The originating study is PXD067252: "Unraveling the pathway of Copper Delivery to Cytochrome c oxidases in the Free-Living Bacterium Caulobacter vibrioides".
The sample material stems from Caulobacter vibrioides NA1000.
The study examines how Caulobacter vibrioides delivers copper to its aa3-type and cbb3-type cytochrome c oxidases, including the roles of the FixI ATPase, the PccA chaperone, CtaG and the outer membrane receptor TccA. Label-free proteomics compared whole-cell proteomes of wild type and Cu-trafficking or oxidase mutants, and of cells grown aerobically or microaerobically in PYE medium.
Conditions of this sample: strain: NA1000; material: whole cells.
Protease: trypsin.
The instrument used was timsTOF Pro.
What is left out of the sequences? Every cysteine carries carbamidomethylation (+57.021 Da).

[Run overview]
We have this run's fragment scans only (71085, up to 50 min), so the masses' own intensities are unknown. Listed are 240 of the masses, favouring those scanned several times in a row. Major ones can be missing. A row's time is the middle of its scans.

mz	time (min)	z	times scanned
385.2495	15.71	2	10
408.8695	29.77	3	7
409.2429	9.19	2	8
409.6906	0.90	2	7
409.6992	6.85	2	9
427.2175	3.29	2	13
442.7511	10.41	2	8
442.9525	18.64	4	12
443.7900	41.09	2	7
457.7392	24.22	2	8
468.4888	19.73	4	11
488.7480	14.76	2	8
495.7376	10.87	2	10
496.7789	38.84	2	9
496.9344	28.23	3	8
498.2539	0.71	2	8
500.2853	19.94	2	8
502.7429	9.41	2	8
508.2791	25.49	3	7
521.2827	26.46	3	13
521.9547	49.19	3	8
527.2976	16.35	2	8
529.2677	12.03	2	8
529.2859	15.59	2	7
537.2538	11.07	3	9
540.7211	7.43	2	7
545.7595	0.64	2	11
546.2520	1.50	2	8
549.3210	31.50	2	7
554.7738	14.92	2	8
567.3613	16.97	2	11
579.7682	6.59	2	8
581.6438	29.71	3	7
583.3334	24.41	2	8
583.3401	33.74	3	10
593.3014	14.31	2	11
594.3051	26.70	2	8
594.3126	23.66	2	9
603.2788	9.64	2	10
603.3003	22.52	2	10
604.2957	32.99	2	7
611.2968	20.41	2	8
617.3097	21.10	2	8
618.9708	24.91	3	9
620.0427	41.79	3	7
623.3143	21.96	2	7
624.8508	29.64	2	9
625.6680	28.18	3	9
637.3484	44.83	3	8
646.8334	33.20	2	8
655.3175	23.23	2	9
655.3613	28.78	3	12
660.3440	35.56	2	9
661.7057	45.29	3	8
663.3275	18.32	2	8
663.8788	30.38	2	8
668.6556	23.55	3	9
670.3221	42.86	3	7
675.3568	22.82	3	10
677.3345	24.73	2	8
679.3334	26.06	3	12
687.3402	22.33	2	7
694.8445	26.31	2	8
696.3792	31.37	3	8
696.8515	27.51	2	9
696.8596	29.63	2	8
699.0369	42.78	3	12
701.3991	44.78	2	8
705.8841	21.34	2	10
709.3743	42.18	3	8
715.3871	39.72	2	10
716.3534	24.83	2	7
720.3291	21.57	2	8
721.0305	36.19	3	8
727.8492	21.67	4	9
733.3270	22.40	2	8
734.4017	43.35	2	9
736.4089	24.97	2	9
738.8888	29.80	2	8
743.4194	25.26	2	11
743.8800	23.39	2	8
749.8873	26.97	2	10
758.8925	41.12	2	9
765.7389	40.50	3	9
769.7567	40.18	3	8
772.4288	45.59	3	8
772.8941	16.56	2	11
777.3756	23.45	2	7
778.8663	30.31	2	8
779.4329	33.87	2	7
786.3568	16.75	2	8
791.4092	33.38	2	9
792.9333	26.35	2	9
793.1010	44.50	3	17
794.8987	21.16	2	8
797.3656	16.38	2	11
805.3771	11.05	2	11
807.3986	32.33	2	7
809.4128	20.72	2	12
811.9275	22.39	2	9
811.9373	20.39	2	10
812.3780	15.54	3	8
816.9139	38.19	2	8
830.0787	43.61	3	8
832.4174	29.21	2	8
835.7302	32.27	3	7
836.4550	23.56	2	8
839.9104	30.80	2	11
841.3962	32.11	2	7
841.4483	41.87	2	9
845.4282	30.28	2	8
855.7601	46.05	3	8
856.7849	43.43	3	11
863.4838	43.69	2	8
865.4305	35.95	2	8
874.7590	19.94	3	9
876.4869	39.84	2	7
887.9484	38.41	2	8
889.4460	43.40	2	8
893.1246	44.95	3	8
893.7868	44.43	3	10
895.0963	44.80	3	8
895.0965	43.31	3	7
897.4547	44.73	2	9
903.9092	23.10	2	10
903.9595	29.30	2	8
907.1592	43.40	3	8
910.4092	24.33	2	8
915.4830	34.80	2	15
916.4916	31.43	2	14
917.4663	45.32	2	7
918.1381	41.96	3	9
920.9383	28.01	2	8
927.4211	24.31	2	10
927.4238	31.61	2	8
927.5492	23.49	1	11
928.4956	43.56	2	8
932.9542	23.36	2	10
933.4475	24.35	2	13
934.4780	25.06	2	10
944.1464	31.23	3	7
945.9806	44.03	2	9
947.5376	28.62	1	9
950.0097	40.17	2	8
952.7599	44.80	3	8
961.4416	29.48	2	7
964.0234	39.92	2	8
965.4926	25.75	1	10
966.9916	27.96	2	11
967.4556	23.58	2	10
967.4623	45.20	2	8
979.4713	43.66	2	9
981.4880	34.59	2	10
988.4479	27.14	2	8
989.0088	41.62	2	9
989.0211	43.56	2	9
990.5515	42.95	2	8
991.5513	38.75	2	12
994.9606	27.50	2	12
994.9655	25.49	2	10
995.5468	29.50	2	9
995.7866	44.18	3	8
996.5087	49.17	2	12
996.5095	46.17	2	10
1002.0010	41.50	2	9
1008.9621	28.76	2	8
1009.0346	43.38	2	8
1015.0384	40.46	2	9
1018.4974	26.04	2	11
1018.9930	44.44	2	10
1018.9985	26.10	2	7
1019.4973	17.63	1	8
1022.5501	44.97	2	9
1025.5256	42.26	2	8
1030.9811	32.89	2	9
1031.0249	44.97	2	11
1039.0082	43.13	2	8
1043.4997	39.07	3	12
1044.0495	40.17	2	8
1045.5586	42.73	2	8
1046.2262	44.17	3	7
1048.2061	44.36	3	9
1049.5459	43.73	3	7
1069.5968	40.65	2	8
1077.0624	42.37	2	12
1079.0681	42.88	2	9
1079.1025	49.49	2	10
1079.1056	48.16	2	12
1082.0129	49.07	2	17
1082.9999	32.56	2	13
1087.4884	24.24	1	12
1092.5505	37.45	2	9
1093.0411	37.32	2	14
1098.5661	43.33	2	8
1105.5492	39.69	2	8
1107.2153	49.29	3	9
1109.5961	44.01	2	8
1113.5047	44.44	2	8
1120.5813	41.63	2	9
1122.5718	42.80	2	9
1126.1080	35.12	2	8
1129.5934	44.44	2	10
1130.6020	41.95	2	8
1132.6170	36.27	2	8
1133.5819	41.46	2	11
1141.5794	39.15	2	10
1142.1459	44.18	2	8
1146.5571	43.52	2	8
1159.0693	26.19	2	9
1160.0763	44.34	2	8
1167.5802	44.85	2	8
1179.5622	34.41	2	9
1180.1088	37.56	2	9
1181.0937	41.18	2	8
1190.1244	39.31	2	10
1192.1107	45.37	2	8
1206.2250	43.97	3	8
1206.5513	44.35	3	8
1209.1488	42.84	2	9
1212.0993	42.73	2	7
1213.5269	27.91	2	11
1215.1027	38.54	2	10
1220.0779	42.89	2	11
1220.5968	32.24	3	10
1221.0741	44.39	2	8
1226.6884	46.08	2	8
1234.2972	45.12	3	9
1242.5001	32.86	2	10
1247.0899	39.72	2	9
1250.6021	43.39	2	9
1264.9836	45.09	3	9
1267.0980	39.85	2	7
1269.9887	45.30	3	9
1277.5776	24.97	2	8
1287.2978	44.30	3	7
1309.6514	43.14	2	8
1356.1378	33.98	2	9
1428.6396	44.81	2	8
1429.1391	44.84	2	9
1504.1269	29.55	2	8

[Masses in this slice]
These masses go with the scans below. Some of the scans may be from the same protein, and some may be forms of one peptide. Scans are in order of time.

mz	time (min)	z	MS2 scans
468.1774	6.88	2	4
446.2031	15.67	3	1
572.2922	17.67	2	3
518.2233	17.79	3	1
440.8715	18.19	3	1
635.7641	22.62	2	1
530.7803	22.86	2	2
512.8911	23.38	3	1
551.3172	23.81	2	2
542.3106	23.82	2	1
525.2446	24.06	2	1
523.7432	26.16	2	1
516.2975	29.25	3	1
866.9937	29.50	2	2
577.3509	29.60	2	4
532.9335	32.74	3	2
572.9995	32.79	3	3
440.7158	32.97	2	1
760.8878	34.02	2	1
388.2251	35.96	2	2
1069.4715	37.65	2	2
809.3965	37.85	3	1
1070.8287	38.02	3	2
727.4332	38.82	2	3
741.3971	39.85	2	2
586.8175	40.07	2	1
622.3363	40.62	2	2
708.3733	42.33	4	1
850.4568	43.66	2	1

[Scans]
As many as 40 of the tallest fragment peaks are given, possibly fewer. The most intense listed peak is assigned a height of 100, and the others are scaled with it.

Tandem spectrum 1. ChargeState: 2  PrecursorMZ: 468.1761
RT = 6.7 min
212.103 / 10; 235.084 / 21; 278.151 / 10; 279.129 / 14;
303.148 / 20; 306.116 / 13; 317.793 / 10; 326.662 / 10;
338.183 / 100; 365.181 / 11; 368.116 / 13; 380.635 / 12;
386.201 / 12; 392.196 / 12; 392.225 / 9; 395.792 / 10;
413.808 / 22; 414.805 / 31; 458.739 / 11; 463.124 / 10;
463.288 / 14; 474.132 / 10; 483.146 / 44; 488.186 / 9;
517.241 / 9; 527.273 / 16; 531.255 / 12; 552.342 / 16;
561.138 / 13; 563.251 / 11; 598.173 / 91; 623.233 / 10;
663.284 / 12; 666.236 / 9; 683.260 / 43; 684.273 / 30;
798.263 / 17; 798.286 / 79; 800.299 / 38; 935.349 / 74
Ions assigned: 338.183 -> y(2)+ +YR, 683.260 -> y(5)+ +DDD, 798.286 -> y(6)+ +D, 368.116 -> b(3)+ +HDD, 483.146 -> b(4)+ +D, 598.173 -> b(5)+ +D, 666.236 -> y(5)-NH3+, 235.084 -> b(2)-H2O+, 935.349 -> precursor+
Candidate sequences:
#1 HDDDDYR [0.99]
Protein: Zn finger TFIIB-family transcription factor (CCNA_02595, A0A0H3CCI4)

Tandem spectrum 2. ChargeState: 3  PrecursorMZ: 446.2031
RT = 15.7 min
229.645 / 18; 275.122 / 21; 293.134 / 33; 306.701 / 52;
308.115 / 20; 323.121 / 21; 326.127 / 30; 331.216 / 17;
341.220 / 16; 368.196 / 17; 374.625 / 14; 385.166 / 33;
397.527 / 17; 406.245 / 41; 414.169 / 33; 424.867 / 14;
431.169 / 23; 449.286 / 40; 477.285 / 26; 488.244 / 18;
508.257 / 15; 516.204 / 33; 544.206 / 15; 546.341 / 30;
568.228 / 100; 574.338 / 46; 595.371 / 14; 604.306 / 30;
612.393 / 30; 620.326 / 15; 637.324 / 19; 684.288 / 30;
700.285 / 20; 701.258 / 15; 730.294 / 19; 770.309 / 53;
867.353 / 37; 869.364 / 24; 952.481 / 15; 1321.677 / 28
Ions assigned: 293.134 -> y(2)+ +HH, 568.228 -> y(5)+ +SGM, 770.309 -> y(7)+ +AM, 867.353 -> y(8)+ +P, 406.245 -> b(4)-CH4SO+, 574.338 -> b(6)-CH4SO+, 620.326 -> b(6)-H2O+, 326.127 -> int GMH
Candidate sequences:
#1 M[+15.9949]PPKPAMSGMHH [0.90]
Protein: Copper(I)-binding protein (CCNA_03617, A0A0H3CFF5)

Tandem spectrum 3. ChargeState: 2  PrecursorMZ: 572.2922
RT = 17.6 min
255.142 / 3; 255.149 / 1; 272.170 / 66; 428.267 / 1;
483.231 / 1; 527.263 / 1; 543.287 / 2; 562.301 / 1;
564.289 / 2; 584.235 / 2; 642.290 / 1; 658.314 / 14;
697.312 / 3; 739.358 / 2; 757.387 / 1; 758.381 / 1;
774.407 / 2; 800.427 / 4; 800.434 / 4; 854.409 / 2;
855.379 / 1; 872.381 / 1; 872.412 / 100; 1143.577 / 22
Ions assigned: 272.170 -> y(2)+ +PR, 428.267 -> b(4)+, 543.287 -> b(5)+ +D, 658.314 -> b(6)+ +D, 757.387 -> b(7)+ +V, 872.412 -> b(8)+ +D, 255.142 -> y(2)-NH3+, 854.409 -> b(8)-H2O+, 855.379 -> b(8)-NH3+, 1143.577 -> precursor+
Candidate sequences:
#1 SAIRDDVDPR [0.85]
#2 SARIDDVDPR [0.10]
Protein: LptC-related lipopolysaccharide assembly protein (CCNA_03716, A0A0H3CE40)

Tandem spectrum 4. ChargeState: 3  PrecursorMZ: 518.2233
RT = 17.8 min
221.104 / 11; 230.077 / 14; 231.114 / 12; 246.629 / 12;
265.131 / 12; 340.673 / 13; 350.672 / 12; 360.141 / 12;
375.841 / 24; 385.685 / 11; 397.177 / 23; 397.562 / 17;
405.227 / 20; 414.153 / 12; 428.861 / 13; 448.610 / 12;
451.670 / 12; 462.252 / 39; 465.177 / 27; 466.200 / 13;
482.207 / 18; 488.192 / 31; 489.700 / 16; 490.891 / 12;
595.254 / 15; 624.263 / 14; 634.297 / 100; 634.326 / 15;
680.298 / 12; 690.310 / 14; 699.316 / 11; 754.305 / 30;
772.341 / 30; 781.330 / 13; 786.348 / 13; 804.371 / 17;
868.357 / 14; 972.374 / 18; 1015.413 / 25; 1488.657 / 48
Ions assigned: 405.227 -> y(3)+ +VMR, 462.252 -> y(4)+ +G, 634.297 -> y(6)+ +DG, 781.330 -> y(7)+ +M[+15.9949], 868.357 -> y(8)+ +S, 1015.413 -> y(9)+ +M[+15.9949], 772.341 -> b(7)+, 624.263 -> b(12)++, 804.371 -> y(8)-CH4SO+, 754.305 -> b(7)-H2O+, 230.077 -> int DGG
Candidate sequences:
#1 GEIHTM[+15.9949]SM[+15.9949]DGGVMR [0.98]
Protein: Copper(I)-binding protein (CCNA_03617, A0A0H3CFF5)

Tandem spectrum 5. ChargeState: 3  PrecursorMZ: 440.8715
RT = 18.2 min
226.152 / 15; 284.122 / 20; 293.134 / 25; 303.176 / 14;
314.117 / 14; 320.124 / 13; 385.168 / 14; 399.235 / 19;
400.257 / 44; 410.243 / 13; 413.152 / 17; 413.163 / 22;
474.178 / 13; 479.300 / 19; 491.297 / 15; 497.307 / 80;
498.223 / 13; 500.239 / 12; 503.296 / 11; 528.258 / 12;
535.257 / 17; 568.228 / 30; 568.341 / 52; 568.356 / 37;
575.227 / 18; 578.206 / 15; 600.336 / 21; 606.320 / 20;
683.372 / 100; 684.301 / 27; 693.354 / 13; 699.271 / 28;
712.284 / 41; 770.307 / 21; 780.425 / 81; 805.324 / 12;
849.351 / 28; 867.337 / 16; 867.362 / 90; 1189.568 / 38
Against scan 2, the neutral mass is about 15.99 Da lighter. Shared peaks include that scan's y(2)+, y(5)+, y(7)+ and y(8)+.
Ions assigned: 293.134 -> y(2)+ +HH, 568.228 -> y(5)+ +SGM, 699.271 -> y(6)+ +M, 770.307 -> y(7)+ +A, 867.362 -> y(8)+ +P, 498.223 -> y(9)++ +K, 1189.568 -> y(11)+ +PP, 849.351 -> y(8)-H2O+, 413.163 -> int SGMH, 491.297 -> int PPKPA
Candidate sequences:
#1 MPPKPAMSGMHH [0.99]
Protein: Copper(I)-binding protein (CCNA_03617, A0A0H3CFF5)
Likely also present: TPDAPPGVK, 2+, precursor 441.24. Ions: 400.257 -> y(4)+, 497.307 -> y(5)+, 568.341 -> y(6)+, 683.372 -> y(7)+, 780.425 -> y(8)+

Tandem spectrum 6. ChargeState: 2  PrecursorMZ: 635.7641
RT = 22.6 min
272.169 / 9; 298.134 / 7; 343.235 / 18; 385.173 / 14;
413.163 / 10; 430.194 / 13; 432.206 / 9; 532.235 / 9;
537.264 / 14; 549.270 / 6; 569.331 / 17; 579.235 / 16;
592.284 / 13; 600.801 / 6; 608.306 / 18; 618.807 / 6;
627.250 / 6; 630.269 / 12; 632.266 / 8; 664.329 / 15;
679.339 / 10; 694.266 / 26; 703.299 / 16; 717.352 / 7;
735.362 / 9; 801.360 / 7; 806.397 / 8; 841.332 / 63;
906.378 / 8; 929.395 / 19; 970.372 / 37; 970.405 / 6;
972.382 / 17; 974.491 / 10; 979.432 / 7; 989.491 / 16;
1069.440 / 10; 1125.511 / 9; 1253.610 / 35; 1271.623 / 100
Ions assigned: 272.169 -> y(2)+ +PR, 432.206 -> y(3)+ +C, 579.235 -> y(4)+ +M[+15.9949], 694.266 -> y(5)+ +D, 841.332 -> y(6)+ +F, 970.372 -> y(7)+ +E, 1069.440 -> y(8)+ +V, 430.194 -> b(4)+, 630.269 -> y(5)-CH4SO+, 906.378 -> y(7)-CH4SO+, 413.163 -> b(4)-NH3+, 627.250 -> precursor-NH3++
Candidate sequences:
#1 SNVEFDM[+15.9949]CPR [0.99]
Protein: Zn finger TFIIB-family transcription factor (CCNA_02595, A0A0H3CCI4)

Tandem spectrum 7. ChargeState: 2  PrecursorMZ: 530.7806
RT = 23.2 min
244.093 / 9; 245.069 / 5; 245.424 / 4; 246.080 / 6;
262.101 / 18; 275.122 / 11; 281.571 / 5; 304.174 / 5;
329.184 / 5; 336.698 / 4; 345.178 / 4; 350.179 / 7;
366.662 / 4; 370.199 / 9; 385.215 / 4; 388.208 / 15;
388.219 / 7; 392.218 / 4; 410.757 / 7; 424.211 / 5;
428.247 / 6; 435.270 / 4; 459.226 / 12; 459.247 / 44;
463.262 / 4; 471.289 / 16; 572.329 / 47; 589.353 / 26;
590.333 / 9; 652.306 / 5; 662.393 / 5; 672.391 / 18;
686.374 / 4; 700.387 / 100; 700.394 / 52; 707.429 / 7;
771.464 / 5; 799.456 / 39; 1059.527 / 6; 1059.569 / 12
Ions assigned: none
Candidate sequences: unknown

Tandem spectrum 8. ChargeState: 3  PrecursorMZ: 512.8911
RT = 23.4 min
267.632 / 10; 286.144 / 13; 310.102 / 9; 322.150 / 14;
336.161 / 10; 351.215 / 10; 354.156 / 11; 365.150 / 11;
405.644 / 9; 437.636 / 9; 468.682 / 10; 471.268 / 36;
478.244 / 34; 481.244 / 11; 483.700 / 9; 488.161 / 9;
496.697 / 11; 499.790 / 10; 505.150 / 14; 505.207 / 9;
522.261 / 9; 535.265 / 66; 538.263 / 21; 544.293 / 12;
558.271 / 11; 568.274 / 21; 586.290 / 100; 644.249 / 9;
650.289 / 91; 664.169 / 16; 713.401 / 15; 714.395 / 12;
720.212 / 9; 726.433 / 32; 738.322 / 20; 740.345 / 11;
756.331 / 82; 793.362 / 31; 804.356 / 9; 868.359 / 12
Ions assigned: 322.150 -> y(2)+ +M[+15.9949]R, 478.244 -> y(4)+ +GV, 535.265 -> y(5)+ +G, 650.289 -> y(6)+ +D, 868.359 -> y(8)+ +SM, 538.263 -> b(5)+, 756.331 -> b(7)+ +MS, 471.268 -> y(5)-CH4SO+, 586.290 -> y(6)-CH4SO+, 738.322 -> b(7)-H2O+
Candidate sequences:
#1 GEIHTMSMDGGVM[+15.9949]R [0.99]
Protein: Copper(I)-binding protein (CCNA_03617, A0A0H3CFF5)

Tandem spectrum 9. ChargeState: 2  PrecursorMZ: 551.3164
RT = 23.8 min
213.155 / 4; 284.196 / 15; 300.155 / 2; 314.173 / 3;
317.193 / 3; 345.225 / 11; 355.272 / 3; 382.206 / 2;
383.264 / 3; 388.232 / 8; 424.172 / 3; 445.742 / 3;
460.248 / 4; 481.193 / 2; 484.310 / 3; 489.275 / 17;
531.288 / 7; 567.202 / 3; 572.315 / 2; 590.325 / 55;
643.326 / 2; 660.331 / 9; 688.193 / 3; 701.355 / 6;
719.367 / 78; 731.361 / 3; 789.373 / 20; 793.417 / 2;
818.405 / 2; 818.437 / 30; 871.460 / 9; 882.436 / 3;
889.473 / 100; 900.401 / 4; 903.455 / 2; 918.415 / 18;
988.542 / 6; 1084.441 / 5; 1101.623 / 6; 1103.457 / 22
Ions assigned: 317.193 -> y(3)+ +AAR, 388.232 -> y(4)+ +A, 489.275 -> y(5)+ +T, 590.325 -> y(6)+ +T, 719.367 -> y(7)+ +E, 818.437 -> y(8)+ +V, 889.473 -> y(9)+ +A, 988.542 -> y(10)+ +V, 284.196 -> b(3)+ +LVA, 383.264 -> b(4)+ +V, 572.315 -> y(6)-H2O+, 701.355 -> y(7)-H2O+, 871.460 -> y(9)-H2O+, 355.272 -> a(4)+, 1101.623 -> precursor+, 300.155 -> int AVE
Candidate sequences:
#1 LVAVETTAAAR [0.99]
Protein: Copper(I)-binding protein (CCNA_03617, A0A0H3CFF5)
Likely also present: ALEEEADGLR, 2+, precursor 551.77. Ions: 314.173 -> b(3)+, 345.225 -> y(3)+, 460.248 -> y(4)+, 531.288 -> y(5)+, 660.331 -> y(6)+, 789.373 -> y(7)+, 918.415 -> y(8)+

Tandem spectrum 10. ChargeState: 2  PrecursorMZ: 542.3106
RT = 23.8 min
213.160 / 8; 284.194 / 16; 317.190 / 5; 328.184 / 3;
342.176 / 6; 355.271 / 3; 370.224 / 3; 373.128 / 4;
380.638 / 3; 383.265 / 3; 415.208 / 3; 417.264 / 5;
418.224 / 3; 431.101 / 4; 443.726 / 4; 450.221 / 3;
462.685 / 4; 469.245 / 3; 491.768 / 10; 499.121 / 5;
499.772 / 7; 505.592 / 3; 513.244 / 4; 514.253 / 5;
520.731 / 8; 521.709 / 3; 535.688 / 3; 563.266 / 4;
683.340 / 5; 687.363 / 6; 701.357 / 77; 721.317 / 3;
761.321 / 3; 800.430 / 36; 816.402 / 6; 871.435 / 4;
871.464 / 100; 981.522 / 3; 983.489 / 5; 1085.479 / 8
Ions assigned: 317.190 -> y(3)+ +AAR, 701.357 -> y(7)+, 800.430 -> y(8)+ +V, 871.464 -> y(9)+ +A, 213.160 -> b(2)+ +LV, 284.194 -> b(3)+ +A, 383.265 -> b(4)+ +V, 683.340 -> y(7)-H2O+, 342.176 -> y(7)-H2O++, 355.271 -> a(4)+
Candidate sequences:
#1 LVAVETT[-18.0106]AAAR [0.15]
#2 LVAVET[-18.0106]TAAAR [0.15]
#3 LVAVE[-18.0106]TTAAAR [0.05]
Protein: Copper(I)-binding protein (CCNA_03617, A0A0H3CFF5), if the peptide is right

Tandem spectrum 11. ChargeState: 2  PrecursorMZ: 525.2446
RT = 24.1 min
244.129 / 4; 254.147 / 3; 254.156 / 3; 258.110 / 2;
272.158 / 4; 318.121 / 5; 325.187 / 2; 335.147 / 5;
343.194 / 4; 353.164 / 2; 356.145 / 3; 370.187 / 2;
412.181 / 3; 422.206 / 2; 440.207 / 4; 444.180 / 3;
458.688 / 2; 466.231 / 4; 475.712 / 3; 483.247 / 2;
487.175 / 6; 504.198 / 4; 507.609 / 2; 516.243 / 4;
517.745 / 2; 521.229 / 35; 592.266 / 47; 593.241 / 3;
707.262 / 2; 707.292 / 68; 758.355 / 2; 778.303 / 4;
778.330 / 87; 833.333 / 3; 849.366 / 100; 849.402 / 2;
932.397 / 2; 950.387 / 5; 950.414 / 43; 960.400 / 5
Ions assigned: 335.147 -> y(2)+ +CR, 521.229 -> y(3)+ +W, 592.266 -> y(4)+ +A, 707.292 -> y(5)+ +D, 778.330 -> y(6)+ +A, 849.366 -> y(7)+ +A, 950.414 -> y(8)+ +T, 475.712 -> y(8)++, 272.158 -> b(3)+ +VTA, 343.194 -> b(4)+ +A, 318.121 -> y(2)-NH3+, 504.198 -> y(3)-NH3+, 932.397 -> y(8)-H2O+, 254.147 -> b(3)-H2O+, 325.187 -> b(4)-H2O+, 516.243 -> precursor-H2O++, 244.129 -> int TAA, 258.110 -> int AAD
Candidate sequences:
#1 VTAADAWCR [0.99]
Protein: Copper(I)-binding protein (CCNA_03617, A0A0H3CFF5)

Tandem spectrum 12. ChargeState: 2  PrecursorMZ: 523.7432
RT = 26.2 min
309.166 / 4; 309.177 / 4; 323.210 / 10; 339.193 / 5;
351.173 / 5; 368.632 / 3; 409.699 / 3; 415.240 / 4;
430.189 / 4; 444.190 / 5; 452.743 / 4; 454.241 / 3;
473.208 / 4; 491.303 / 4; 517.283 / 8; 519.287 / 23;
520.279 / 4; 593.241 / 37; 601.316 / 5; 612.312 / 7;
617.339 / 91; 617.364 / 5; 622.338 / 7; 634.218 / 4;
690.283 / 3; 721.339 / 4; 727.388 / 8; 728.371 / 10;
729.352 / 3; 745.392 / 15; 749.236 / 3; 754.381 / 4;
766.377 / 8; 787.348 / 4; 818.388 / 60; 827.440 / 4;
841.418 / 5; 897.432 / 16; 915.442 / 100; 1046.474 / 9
Ions assigned: 593.241 -> y(6)+, 721.339 -> y(7)+ +K, 818.388 -> y(8)+ +P, 409.699 -> y(8)++, 915.442 -> y(9)+ +P, 622.338 -> b(6)+, 897.432 -> b(9)+ +MSG, 323.210 -> int PPK, 444.190 -> int PAMSG
Candidate sequences:
#1 MPPKPAMSGM [0.99]
Protein: Copper(I)-binding protein (CCNA_03617, A0A0H3CFF5)

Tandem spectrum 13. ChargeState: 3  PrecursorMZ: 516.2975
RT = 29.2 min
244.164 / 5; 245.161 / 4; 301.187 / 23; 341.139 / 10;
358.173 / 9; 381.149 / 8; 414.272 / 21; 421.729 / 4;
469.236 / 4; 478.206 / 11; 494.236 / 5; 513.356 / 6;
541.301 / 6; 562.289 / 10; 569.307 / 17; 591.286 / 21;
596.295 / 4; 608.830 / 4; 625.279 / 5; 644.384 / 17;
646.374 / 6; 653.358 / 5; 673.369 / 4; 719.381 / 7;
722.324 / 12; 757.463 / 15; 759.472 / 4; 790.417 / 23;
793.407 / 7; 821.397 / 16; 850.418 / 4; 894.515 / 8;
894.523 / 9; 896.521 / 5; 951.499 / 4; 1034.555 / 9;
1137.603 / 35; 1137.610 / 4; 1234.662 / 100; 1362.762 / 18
Ions assigned: 244.164 -> y(2)+ +PK, 301.187 -> y(3)+ +G, 414.272 -> y(4)+ +I, 644.384 -> y(6)+ +MV, 757.463 -> y(7)+ +I, 894.523 -> y(8)+ +H, 1137.610 -> y(11)+ +GAD, 569.307 -> y(11)++, 1234.662 -> y(12)+ +P, 1362.762 -> y(13)+ +K, 653.358 -> b(7)+, 790.417 -> b(8)+ +H, 1034.555 -> b(10)+ +IM, 608.830 -> y(12)-H2O++, 673.369 -> y(13)-NH3++, 381.149 -> int GADH, 478.206 -> int PGADH, 591.286 -> int PGADHI
Candidate sequences:
#1 ALKPGADHIMVIGPK [0.99]
Protein: Copper(I)-binding protein (CCNA_03617, A0A0H3CFF5)

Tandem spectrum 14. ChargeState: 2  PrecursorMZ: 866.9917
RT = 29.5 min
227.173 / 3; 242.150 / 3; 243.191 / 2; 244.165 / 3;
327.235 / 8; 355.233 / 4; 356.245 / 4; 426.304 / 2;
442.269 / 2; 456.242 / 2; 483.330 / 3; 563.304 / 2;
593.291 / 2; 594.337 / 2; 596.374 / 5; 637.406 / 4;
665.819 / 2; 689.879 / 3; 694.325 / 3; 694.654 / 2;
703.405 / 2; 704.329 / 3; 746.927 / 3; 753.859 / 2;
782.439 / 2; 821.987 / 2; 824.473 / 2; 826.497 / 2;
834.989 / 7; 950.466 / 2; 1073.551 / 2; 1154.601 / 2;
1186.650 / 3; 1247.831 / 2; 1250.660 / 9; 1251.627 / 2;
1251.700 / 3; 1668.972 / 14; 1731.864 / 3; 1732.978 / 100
Ions assigned: 244.165 -> y(2)+ +PK, 1250.660 -> y(12)+, 689.879 -> y(13)++ +K, 242.150 -> b(3)+ +AVA, 355.233 -> b(4)+ +L, 483.330 -> b(5)+ +K, 637.406 -> b(7)+ +PG, 596.374 -> y(6)-CH4SO+, 834.989 -> precursor-CH4SO++, 1732.978 -> precursor+
Candidate sequences:
#1 AVALKPGADHIM[+15.9949]VIGPK [0.90]
Protein: Copper(I)-binding protein (CCNA_03617, A0A0H3CFF5)

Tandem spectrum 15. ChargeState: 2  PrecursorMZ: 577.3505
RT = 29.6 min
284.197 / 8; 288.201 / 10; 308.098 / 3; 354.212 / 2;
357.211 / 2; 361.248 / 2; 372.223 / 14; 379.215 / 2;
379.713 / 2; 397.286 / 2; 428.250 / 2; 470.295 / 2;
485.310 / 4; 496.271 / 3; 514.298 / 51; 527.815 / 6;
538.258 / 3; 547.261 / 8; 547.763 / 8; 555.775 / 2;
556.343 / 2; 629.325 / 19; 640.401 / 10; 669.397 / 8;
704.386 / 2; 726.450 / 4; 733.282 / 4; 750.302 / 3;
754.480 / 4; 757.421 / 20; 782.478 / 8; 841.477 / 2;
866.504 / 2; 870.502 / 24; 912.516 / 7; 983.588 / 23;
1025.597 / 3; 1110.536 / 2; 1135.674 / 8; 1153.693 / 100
Ions assigned: 372.223 -> y(4)+, 485.310 -> y(5)+ +L, 556.343 -> y(6)+ +A, 726.450 -> y(8)+ +GL, 841.477 -> y(9)+ +D, 912.516 -> y(10)+ +A, 1025.597 -> y(11)+ +L, 428.250 -> b(4)+, 669.397 -> b(7)+ +GLA, 782.478 -> b(8)+ +L, 354.212 -> y(4)-H2O+, 754.480 -> a(8)+, 1153.693 -> precursor+
Candidate sequences:
#1 KLADGLALPAGK [0.90]
Protein: Copper(I)-binding protein (CCNA_03617, A0A0H3CFF5)
Likely also present: VALLKDPEIR, 2+, precursor 577.35. Ions: 284.197 -> b(3)+, 288.201 -> y(2)+, 514.298 -> y(4)+, 629.325 -> y(5)+, 640.401 -> b(6)+, 757.421 -> y(6)+, 870.502 -> y(7)+, 983.588 -> y(8)+

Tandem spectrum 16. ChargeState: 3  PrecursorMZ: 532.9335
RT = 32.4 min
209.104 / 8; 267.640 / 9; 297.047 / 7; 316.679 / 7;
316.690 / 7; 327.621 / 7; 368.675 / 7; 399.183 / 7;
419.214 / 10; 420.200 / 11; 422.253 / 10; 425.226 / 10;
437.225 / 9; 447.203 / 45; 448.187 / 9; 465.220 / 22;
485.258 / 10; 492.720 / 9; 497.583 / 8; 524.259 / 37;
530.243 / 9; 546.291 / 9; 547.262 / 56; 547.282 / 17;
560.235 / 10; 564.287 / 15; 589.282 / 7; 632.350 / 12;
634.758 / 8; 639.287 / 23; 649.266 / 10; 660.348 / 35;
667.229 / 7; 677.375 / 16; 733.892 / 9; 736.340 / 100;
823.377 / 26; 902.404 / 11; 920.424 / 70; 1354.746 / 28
Ions assigned: 524.259 -> y(3)+ +YWR, 639.287 -> y(4)+ +D, 736.340 -> y(5)+ +P, 368.675 -> y(5)++, 823.377 -> y(6)+ +S, 920.424 -> y(7)+ +P, 465.220 -> b(4)+, 564.287 -> b(5)+ +V, 677.375 -> b(6)+ +I, 902.404 -> y(7)-H2O+, 447.203 -> b(4)-H2O+, 448.187 -> b(4)-NH3+, 547.262 -> b(5)-NH3+, 660.348 -> b(6)-NH3+, 437.225 -> a(4)+, 209.104 -> int AH, 560.235 -> int PSPDY
Candidate sequences:
#1 QQAHVIPSPDYWR [0.99]
Protein: Polysaccharide autokinase-related protein hfsB (hfsB, A0A0H3CAV0)

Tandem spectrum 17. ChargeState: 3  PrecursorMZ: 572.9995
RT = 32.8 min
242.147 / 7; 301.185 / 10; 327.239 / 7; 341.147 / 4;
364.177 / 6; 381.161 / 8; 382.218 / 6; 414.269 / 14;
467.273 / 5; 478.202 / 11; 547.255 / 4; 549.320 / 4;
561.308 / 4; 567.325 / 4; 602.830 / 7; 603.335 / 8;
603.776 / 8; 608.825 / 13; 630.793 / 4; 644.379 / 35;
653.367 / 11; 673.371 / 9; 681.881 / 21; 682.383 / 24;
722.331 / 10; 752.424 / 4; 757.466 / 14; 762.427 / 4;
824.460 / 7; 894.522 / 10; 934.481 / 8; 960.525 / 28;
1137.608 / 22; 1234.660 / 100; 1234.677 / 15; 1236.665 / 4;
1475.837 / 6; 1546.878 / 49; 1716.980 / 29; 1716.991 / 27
Compared with scan 14, the neutral mass is about 15.99 Da lighter. Shared peaks include scan 14's b(3)+. Shifted by that mass, divided by the ion's charge: that scan's y(12)+ to 1234.660, y(13)++ to 681.881.
Ions assigned: 301.185 -> y(3)+ +GPK, 414.269 -> y(4)+ +I, 644.379 -> y(6)+ +MV, 757.466 -> y(7)+ +I, 894.522 -> y(8)+ +H, 1137.608 -> y(11)+ +GAD, 1234.660 -> y(12)+ +P, 681.881 -> y(13)++ +K, 1475.837 -> y(14)+ +L, 1546.878 -> y(15)+ +A, 549.320 -> y(16)+++ +V, 242.147 -> b(3)+ +AVA, 960.525 -> b(10)+, 602.830 -> b(12)++ +IM, 608.825 -> y(12)-H2O++, 673.371 -> y(13)-NH3++, 567.325 -> precursor-NH3+++, 1716.980 -> precursor+, 341.147 -> int PGAD, 478.202 -> int PGADH, 603.335 -> b(12)++ isotope, 682.383 -> y(13)++ isotope
Candidate sequences:
#1 AVALKPGADHIMVIGPK [0.99]
Protein: Copper(I)-binding protein (CCNA_03617, A0A0H3CFF5)

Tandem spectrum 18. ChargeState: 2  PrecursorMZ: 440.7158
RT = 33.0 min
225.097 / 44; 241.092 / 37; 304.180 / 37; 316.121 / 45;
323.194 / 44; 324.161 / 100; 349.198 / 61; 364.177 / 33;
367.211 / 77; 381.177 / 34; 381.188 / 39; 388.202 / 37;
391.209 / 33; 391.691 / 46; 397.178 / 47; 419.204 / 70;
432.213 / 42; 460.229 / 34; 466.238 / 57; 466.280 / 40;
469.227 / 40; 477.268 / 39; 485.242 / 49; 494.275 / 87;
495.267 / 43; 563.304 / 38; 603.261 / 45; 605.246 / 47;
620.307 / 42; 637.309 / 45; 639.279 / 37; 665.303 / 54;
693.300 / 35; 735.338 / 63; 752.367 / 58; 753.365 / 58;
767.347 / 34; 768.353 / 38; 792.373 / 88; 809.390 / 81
Ions assigned: none
Candidate sequences: no peptide assigned

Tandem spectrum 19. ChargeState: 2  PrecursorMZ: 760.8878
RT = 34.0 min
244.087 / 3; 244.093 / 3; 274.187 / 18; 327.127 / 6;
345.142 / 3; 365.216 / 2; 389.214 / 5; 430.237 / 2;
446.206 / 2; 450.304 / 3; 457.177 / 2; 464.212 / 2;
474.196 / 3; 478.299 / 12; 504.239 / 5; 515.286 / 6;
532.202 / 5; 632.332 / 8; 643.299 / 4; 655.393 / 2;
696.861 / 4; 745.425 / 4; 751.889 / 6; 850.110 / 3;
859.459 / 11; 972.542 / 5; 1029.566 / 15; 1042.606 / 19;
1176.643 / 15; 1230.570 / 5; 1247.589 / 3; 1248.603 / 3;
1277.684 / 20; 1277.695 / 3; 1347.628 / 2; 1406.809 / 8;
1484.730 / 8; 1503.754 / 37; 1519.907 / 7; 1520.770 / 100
Ions assigned: 274.187 -> y(2)+ +VR, 389.214 -> y(3)+ +D, 504.239 -> y(4)+ +D, 632.332 -> y(5)+ +K, 745.425 -> y(6)+ +L, 859.459 -> y(7)+ +N, 430.237 -> y(7)++, 972.542 -> y(8)+ +L, 1029.566 -> y(9)+ +G, 515.286 -> y(9)++, 1176.643 -> y(10)+ +F, 1277.684 -> y(11)+ +T, 696.861 -> y(12)++ +D, 244.093 -> b(2)+ +QD, 345.142 -> b(3)+ +T, 1247.589 -> b(11)+, 327.127 -> b(3)-H2O+, 474.196 -> b(4)-H2O+, 532.202 -> b(5)-NH3+, 1230.570 -> b(11)-NH3+, 751.889 -> precursor-H2O++, 1520.770 -> precursor+, 1248.603 -> b(11)+ isotope
Candidate sequences:
#1 QDTFGLNLKDDVR [0.99]
Protein: LptC-related lipopolysaccharide assembly protein (CCNA_03716, A0A0H3CE40)

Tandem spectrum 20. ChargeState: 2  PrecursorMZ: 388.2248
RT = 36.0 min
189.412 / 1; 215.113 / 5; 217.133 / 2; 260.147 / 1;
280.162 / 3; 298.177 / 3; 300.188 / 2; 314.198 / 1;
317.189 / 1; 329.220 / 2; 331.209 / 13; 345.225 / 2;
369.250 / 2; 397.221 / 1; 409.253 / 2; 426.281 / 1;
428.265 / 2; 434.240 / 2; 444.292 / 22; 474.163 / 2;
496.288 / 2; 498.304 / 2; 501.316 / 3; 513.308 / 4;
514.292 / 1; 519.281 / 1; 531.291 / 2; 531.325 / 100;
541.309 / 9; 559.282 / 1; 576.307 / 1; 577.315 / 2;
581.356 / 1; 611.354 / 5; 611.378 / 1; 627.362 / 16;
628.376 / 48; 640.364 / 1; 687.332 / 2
Ions assigned: 331.209 -> y(3)+ +VGR, 444.292 -> y(4)+ +L, 531.325 -> y(5)+ +S, 215.113 -> y(2)-NH3+, 426.281 -> y(4)-H2O+, 513.308 -> y(5)-H2O+, 514.292 -> y(5)-NH3+, 217.133 -> a(2)+
Candidate sequences:
#1 LMSLVGR [0.45]
Protein: Methyl-accepting chemotaxis protein (CCNA_02935, A0A0H3CDH1), if the peptide is right

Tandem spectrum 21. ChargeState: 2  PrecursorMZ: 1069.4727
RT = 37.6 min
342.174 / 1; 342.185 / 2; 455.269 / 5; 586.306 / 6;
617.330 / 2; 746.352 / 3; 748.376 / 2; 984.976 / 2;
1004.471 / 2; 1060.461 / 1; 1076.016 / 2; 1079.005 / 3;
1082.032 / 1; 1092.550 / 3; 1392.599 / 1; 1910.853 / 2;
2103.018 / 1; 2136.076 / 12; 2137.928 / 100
Ions assigned: 617.330 -> y(5)+, 748.376 -> y(6)+ +M, 1392.599 -> y(12)+, 342.185 -> b(3)+ +MPL, 455.269 -> b(4)+ +L, 586.306 -> b(5)+ +M, 1060.461 -> precursor-H2O++, 2137.928 -> precursor+
Candidate sequences:
#1 MPLLMCPNCDASMQSVQR [0.90]
Protein: Zn finger TFIIB-family transcription factor (CCNA_02595, A0A0H3CCI4)

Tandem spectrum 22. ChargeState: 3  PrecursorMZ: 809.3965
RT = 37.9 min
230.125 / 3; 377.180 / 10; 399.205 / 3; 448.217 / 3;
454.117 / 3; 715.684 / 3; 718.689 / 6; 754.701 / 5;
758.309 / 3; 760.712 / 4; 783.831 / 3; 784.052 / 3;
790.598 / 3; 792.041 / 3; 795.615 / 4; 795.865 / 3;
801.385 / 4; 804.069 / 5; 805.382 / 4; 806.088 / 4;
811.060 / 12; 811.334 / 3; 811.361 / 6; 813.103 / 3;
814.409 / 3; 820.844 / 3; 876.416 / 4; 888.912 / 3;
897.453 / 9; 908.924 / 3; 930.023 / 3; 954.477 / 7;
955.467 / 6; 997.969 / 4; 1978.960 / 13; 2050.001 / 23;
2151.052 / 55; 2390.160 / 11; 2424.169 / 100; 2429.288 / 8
Ions assigned: 954.477 -> y(15)++, 1978.960 -> y(16)+ +A, 2050.001 -> y(17)+ +A, 2151.052 -> y(18)+ +T, 377.180 -> b(3)+ +FQT, 448.217 -> b(4)+ +A
Candidate sequences:
#1 FQTAADLSFLMTEEREEPRR [0.60]
Protein: Chromosome segregation and condensation protein B scpB (scpB, A0A0H3C850), if the peptide is right

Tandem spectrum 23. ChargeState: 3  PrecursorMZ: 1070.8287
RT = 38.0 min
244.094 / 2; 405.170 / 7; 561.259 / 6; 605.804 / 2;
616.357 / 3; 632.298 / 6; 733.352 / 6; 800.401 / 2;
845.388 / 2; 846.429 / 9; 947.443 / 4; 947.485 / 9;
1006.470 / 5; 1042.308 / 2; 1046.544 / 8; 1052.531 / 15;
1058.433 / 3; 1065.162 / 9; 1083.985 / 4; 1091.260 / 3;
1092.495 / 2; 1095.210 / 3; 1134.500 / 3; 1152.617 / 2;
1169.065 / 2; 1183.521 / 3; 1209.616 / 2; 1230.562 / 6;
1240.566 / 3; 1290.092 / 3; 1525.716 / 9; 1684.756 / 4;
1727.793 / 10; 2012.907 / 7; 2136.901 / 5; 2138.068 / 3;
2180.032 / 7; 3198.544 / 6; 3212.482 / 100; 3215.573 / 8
Ions assigned: 405.170 -> y(3)+ +DDR, 561.259 -> y(5)+ +GV, 632.298 -> y(6)+ +A, 733.352 -> y(7)+ +T, 846.429 -> y(8)+ +L, 947.485 -> y(9)+ +T, 1046.544 -> y(10)+ +V, 1209.616 -> y(11)+ +Y, 1006.470 -> y(20)++, 2180.032 -> y(22)+ +PA, 1525.716 -> b(15)+, 1727.793 -> b(17)+ +MA, 1290.092 -> b(25)++, 1230.562 -> b(24)-H2O++, 1065.162 -> precursor-NH3+++
Candidate sequences:
#1 VTAADAWCRPAPTGAMAGGCYVTLTAGVDDR [0.90]
Protein: Copper(I)-binding protein (CCNA_03617, A0A0H3CFF5)

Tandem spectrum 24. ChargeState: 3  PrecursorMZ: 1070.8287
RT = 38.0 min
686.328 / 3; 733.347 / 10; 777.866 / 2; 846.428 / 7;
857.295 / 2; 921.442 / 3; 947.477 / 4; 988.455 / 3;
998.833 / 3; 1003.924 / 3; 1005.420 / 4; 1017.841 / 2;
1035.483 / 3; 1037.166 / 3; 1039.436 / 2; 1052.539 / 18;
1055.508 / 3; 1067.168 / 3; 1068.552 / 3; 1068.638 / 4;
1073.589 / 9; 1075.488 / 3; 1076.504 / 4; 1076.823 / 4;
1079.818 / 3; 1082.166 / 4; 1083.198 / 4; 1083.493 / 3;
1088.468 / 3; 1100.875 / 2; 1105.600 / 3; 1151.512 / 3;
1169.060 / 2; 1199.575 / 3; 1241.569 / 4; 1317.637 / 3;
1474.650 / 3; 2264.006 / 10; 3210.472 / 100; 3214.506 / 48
The same precursor as scan 23 and at about the same time. Shared peaks include that scan's y(7)+, y(8)+ and y(9)+.
Ions assigned: 733.347 -> y(7)+, 846.428 -> y(8)+ +L, 947.477 -> y(9)+ +T, 777.866 -> y(15)++, 1199.575 -> b(11)+, 921.442 -> b(19)++, 2264.006 -> b(22)+ +CYV, 3210.472 -> precursor+
Candidate sequences:
#1 VTAADAWCRPAPTGAMAGGCYVTLTAGVDDR [0.60]
Protein: Copper(I)-binding protein (CCNA_03617, A0A0H3CFF5), if the peptide is right

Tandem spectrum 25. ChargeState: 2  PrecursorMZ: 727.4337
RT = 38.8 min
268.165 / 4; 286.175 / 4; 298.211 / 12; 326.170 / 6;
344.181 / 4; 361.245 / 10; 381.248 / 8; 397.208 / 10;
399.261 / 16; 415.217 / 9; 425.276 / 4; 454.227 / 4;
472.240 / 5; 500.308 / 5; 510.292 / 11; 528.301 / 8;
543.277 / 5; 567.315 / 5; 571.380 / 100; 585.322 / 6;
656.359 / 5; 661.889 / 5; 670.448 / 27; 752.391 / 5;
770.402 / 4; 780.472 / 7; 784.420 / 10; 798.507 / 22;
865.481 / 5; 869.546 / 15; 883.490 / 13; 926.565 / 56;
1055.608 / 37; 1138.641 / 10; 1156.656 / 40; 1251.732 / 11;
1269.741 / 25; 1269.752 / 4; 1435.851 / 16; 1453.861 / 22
Ions assigned: 361.245 -> y(3)+ +TLK, 571.380 -> y(5)+ +PL, 670.448 -> y(6)+ +V, 798.507 -> y(7)+ +Q, 869.546 -> y(8)+ +A, 926.565 -> y(9)+ +G, 1055.608 -> y(10)+ +E, 1156.656 -> y(11)+ +T, 1269.741 -> y(12)+ +L, 298.211 -> b(3)+ +IAL, 399.261 -> b(4)+ +T, 528.301 -> b(5)+ +E, 585.322 -> b(6)+ +G, 656.359 -> b(7)+ +A, 784.420 -> b(8)+ +Q, 883.490 -> b(9)+ +V, 1138.641 -> y(11)-H2O+, 1251.732 -> y(12)-H2O+, 661.889 -> y(13)-H2O++, 381.248 -> b(4)-H2O+, 510.292 -> b(5)-H2O+, 567.315 -> b(6)-H2O+, 865.481 -> b(9)-H2O+, 500.308 -> a(5)+, 1453.861 -> precursor+, 268.165 -> int ALT-H2O, 286.175 -> int ALT, 326.170 -> int LTE-H2O, 344.181 -> int LTE, 415.217 -> int ALTE, 425.276 -> int PLTL
Candidate sequences:
#1 IALTEGAQVPLTLK [0.99]
Protein: Copper(I)-binding protein (CCNA_03617, A0A0H3CFF5)

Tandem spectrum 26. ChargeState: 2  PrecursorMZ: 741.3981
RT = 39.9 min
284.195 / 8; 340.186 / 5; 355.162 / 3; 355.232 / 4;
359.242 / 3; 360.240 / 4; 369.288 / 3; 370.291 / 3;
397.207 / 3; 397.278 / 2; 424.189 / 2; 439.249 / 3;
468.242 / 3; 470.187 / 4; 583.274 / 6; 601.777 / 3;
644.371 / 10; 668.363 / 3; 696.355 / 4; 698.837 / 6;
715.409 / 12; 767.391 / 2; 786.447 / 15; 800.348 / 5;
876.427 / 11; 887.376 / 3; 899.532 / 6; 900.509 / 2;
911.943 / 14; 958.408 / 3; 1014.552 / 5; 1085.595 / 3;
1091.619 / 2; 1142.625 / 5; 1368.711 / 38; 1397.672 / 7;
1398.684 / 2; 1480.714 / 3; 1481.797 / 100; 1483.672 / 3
Ions assigned: 359.242 -> y(3)+ +ALR, 644.371 -> y(6)+ +GID, 715.409 -> y(7)+ +A, 786.447 -> y(8)+ +A, 899.532 -> y(9)+ +I, 1014.552 -> y(10)+ +D, 1085.595 -> y(11)+ +A, 1142.625 -> y(12)+ +G, 1368.711 -> y(14)+ +PE, 340.186 -> b(3)+ +LPE, 397.207 -> b(4)+ +G, 468.242 -> b(5)+ +A, 583.274 -> b(6)+ +D, 696.355 -> b(7)+ +I, 767.391 -> b(8)+ +A, 668.363 -> a(7)+, 1481.797 -> precursor+, 355.162 -> int PEGA, 470.187 -> int PEGAD
Candidate sequences:
#1 LPEGADIAAGIDALR [0.99]
Protein: Chromosome segregation and condensation protein B scpB (scpB, A0A0H3C850)

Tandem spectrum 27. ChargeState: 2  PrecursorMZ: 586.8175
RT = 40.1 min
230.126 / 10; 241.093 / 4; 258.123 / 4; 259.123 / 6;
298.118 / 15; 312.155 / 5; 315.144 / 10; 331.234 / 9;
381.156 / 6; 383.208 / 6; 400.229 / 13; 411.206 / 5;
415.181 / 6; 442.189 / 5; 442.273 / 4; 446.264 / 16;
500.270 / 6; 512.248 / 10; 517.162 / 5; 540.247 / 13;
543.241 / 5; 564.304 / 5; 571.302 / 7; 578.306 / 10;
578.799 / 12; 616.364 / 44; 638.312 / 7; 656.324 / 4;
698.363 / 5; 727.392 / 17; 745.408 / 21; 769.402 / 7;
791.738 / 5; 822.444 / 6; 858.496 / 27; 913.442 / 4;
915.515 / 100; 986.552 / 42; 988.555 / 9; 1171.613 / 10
Ions assigned: 331.234 -> y(3)+ +LAK, 446.264 -> y(4)+ +D, 616.364 -> y(6)+ +GL, 745.408 -> y(7)+ +E, 858.496 -> y(8)+ +L, 915.515 -> y(9)+ +G, 986.552 -> y(10)+ +A, 258.123 -> b(2)+ +WA, 315.144 -> b(3)+ +G, 727.392 -> y(7)-H2O+, 230.126 -> a(2)+, 578.306 -> precursor-NH3++, 415.181 -> int EGLD
Candidate sequences:
#1 WAGLEGLDLAK [0.99]
Protein: Carbamoyl phosphate synthase small chain (carA, Q9A4J7)

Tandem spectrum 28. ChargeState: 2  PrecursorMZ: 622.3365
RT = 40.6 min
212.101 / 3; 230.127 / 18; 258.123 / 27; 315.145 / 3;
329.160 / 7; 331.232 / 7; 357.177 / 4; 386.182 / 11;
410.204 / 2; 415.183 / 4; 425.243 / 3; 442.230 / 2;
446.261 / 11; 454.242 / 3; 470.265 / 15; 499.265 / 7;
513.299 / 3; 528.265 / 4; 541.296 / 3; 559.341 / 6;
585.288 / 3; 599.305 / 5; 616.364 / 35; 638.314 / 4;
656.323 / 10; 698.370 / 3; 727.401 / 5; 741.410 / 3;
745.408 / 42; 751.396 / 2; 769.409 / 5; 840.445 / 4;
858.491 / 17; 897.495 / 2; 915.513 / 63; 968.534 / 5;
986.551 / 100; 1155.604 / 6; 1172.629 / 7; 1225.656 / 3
Compared with scan 27, this peptide measures about 71.04 Da heavier. The peaks in common include that scan's y(3)+, y(4)+, y(6)+, y(7)+, y(8)+, y(9)+ and y(10)+. Moved by the same mass: that scan's b(2)+ to 329.160 (b(3)+ here), b(3)+ to 386.182 (b(4)+ here).
Ions assigned: 331.232 -> y(3)+ +LAK, 446.261 -> y(4)+ +D, 559.341 -> y(5)+ +L, 616.364 -> y(6)+ +G, 745.408 -> y(7)+ +E, 858.491 -> y(8)+ +L, 915.513 -> y(9)+ +G, 986.551 -> y(10)+ +A, 1172.629 -> y(11)+ +W, 258.123 -> b(2)+ +AW, 329.160 -> b(3)+ +A, 386.182 -> b(4)+ +G, 499.265 -> b(5)+ +L, 727.401 -> y(7)-H2O+, 897.495 -> y(9)-H2O+, 968.534 -> y(10)-H2O+, 1155.604 -> y(11)-NH3+, 230.127 -> a(2)+, 315.145 -> int WAG, 357.177 -> int GLEG, 415.183 -> int EGLD
Candidate sequences:
#1 AWAGLEGLDLAK [0.99]
Protein: Carbamoyl phosphate synthase small chain (carA, Q9A4J7)

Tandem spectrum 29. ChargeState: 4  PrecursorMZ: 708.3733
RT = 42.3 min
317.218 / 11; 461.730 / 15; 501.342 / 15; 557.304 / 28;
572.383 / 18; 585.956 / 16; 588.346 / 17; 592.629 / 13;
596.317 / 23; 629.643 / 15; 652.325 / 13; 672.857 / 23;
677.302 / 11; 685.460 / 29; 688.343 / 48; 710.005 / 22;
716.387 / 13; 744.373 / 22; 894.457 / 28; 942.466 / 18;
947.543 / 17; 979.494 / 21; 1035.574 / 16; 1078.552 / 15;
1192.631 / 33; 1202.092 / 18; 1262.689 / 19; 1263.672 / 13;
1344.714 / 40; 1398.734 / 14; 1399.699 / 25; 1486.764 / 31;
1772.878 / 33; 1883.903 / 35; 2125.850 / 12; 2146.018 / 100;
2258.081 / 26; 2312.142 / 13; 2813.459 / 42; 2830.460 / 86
Ions assigned: 317.218 -> y(3)+ +VAK, 501.342 -> y(5)+ +AL, 572.383 -> y(6)+ +A, 685.460 -> y(7)+ +L, 947.543 -> y(9)+ +FD, 1344.714 -> y(13)+, 672.857 -> y(13)++, 716.387 -> y(14)++ +S, 557.304 -> b(5)+, 688.343 -> b(6)+ +M, 461.730 -> b(8)++ +PH, 979.494 -> b(9)+ +G, 1078.552 -> b(10)+ +V, 596.317 -> b(11)++ +I, 1262.689 -> b(12)+ +A, 1399.699 -> b(13)+ +H, 1486.764 -> b(14)+ +S, 585.956 -> b(17)+++ +PDG, 1883.903 -> b(18)+ +Q, 942.466 -> b(18)++, 2146.018 -> b(20)+ +FD, 2312.142 -> b(22)-H2O+, 2830.460 -> precursor+
Candidate sequences:
#1 IRETGMPHGVIAHSPDGQFDLAALVAK [0.99]
Protein: Carbamoyl phosphate synthase small chain (carA, Q9A4J7)

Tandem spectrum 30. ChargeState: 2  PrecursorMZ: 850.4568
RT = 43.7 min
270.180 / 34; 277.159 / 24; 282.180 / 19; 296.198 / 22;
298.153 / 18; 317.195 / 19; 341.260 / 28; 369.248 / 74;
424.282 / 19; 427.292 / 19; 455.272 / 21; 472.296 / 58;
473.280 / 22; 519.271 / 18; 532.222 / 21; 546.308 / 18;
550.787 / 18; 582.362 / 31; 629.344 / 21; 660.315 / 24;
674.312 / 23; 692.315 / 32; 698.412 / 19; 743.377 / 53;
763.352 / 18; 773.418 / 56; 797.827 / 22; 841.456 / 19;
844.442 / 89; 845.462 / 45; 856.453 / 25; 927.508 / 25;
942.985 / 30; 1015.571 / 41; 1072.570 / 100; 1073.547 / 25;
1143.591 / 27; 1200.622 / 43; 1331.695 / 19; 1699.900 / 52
Ions assigned: 317.195 -> y(3)+ +AAR, 773.418 -> y(7)+, 844.442 -> y(8)+ +A, 1072.570 -> y(10)+ +DL, 1143.591 -> y(11)+ +A, 1200.622 -> y(12)+ +G, 270.180 -> b(3)+ +VIG, 369.248 -> b(4)+ +V, 743.377 -> b(8)+, 856.453 -> b(9)+ +L, 927.508 -> b(10)+ +A, 841.456 -> precursor-H2O++, 1699.900 -> precursor+
Candidate sequences:
#1 VIGVMGADLALDDIAAR [0.99]
Protein: Methyl-accepting chemotaxis protein (CCNA_02935, A0A0H3CDH1)

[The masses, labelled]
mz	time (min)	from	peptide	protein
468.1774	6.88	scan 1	HDDDDYR	Zn finger TFIIB-family transcription factor (A0A0H3CCI4)
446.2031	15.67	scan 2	M[+15.9949]PPKPAMSGMHH	Copper(I)-binding protein (A0A0H3CFF5)
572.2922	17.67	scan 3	SAIRDDVDPR	LptC-related lipopolysaccharide assembly protein (A0A0H3CE40)
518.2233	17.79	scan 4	GEIHTM[+15.9949]SM[+15.9949]DGGVMR	Copper(I)-binding protein (A0A0H3CFF5)
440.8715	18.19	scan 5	MPPKPAMSGMHH	Copper(I)-binding protein (A0A0H3CFF5)
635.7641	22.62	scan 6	SNVEFDM[+15.9949]CPR	Zn finger TFIIB-family transcription factor (A0A0H3CCI4)
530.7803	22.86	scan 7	unknown	-
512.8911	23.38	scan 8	GEIHTMSMDGGVM[+15.9949]R	Copper(I)-binding protein (A0A0H3CFF5)
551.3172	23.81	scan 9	LVAVETTAAAR	Copper(I)-binding protein (A0A0H3CFF5)
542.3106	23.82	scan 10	LVAVETT[-18.0106]AAAR (only a guess)	Copper(I)-binding protein (A0A0H3CFF5), if the peptide is right
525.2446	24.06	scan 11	VTAADAWCR	Copper(I)-binding protein (A0A0H3CFF5)
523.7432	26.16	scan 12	MPPKPAMSGM	Copper(I)-binding protein (A0A0H3CFF5)
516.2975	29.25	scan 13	ALKPGADHIMVIGPK	Copper(I)-binding protein (A0A0H3CFF5)
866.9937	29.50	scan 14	AVALKPGADHIM[+15.9949]VIGPK	Copper(I)-binding protein (A0A0H3CFF5)
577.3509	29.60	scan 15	KLADGLALPAGK	Copper(I)-binding protein (A0A0H3CFF5)
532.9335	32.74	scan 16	QQAHVIPSPDYWR	hfsB
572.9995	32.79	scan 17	AVALKPGADHIMVIGPK	Copper(I)-binding protein (A0A0H3CFF5)
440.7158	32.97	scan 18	unknown	-
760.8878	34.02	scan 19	QDTFGLNLKDDVR	LptC-related lipopolysaccharide assembly protein (A0A0H3CE40)
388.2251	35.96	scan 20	LMSLVGR (only a guess)	Methyl-accepting chemotaxis protein (A0A0H3CDH1), if the peptide is right
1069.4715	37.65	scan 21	MPLLMCPNCDASMQSVQR	Zn finger TFIIB-family transcription factor (A0A0H3CCI4)
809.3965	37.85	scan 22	FQTAADLSFLMTEEREEPRR (uncertain)	scpB, if the peptide is right
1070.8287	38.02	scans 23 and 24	VTAADAWCRPAPTGAMAGGCYVTLTAGVDDR	Copper(I)-binding protein (A0A0H3CFF5)
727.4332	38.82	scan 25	IALTEGAQVPLTLK	Copper(I)-binding protein (A0A0H3CFF5)
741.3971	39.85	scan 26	LPEGADIAAGIDALR	scpB
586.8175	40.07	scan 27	WAGLEGLDLAK	carA
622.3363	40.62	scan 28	AWAGLEGLDLAK	carA
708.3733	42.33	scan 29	IRETGMPHGVIAHSPDGQFDLAALVAK	carA
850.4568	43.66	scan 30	VIGVMGADLALDDIAAR	Methyl-accepting chemotaxis protein (A0A0H3CDH1)

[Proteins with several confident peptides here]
- Scans 1, 6 and 21: 3 peptides of Zn finger TFIIB-family transcription factor (CCNA_02595, A0A0H3CCI4). These scans cover residues 1-28 and 80-86 of its 106 residues.
- Scans 2, 4, 5, 8, 9, 11, 12, 13, 14, 15, 17, 23 and 25: 10 peptides of Copper(I)-binding protein (CCNA_03617, A0A0H3CFF5). These scans cover residues 25-80, 83-125 and 140-151 of its 151 residues. Scans 10 and 24 may belong here too.
- Scans 3 and 19: 2 peptides of LptC-related lipopolysaccharide assembly protein (CCNA_03716, A0A0H3CE40). These scans cover residues 104-113 and 143-155 of its 220 residues.
- Scans 27, 28 and 29: 3 peptides of Carbamoyl phosphate synthase small chain (carA, Q9A4J7). These scans cover residues 132-158 and 161-172 of its 388 residues.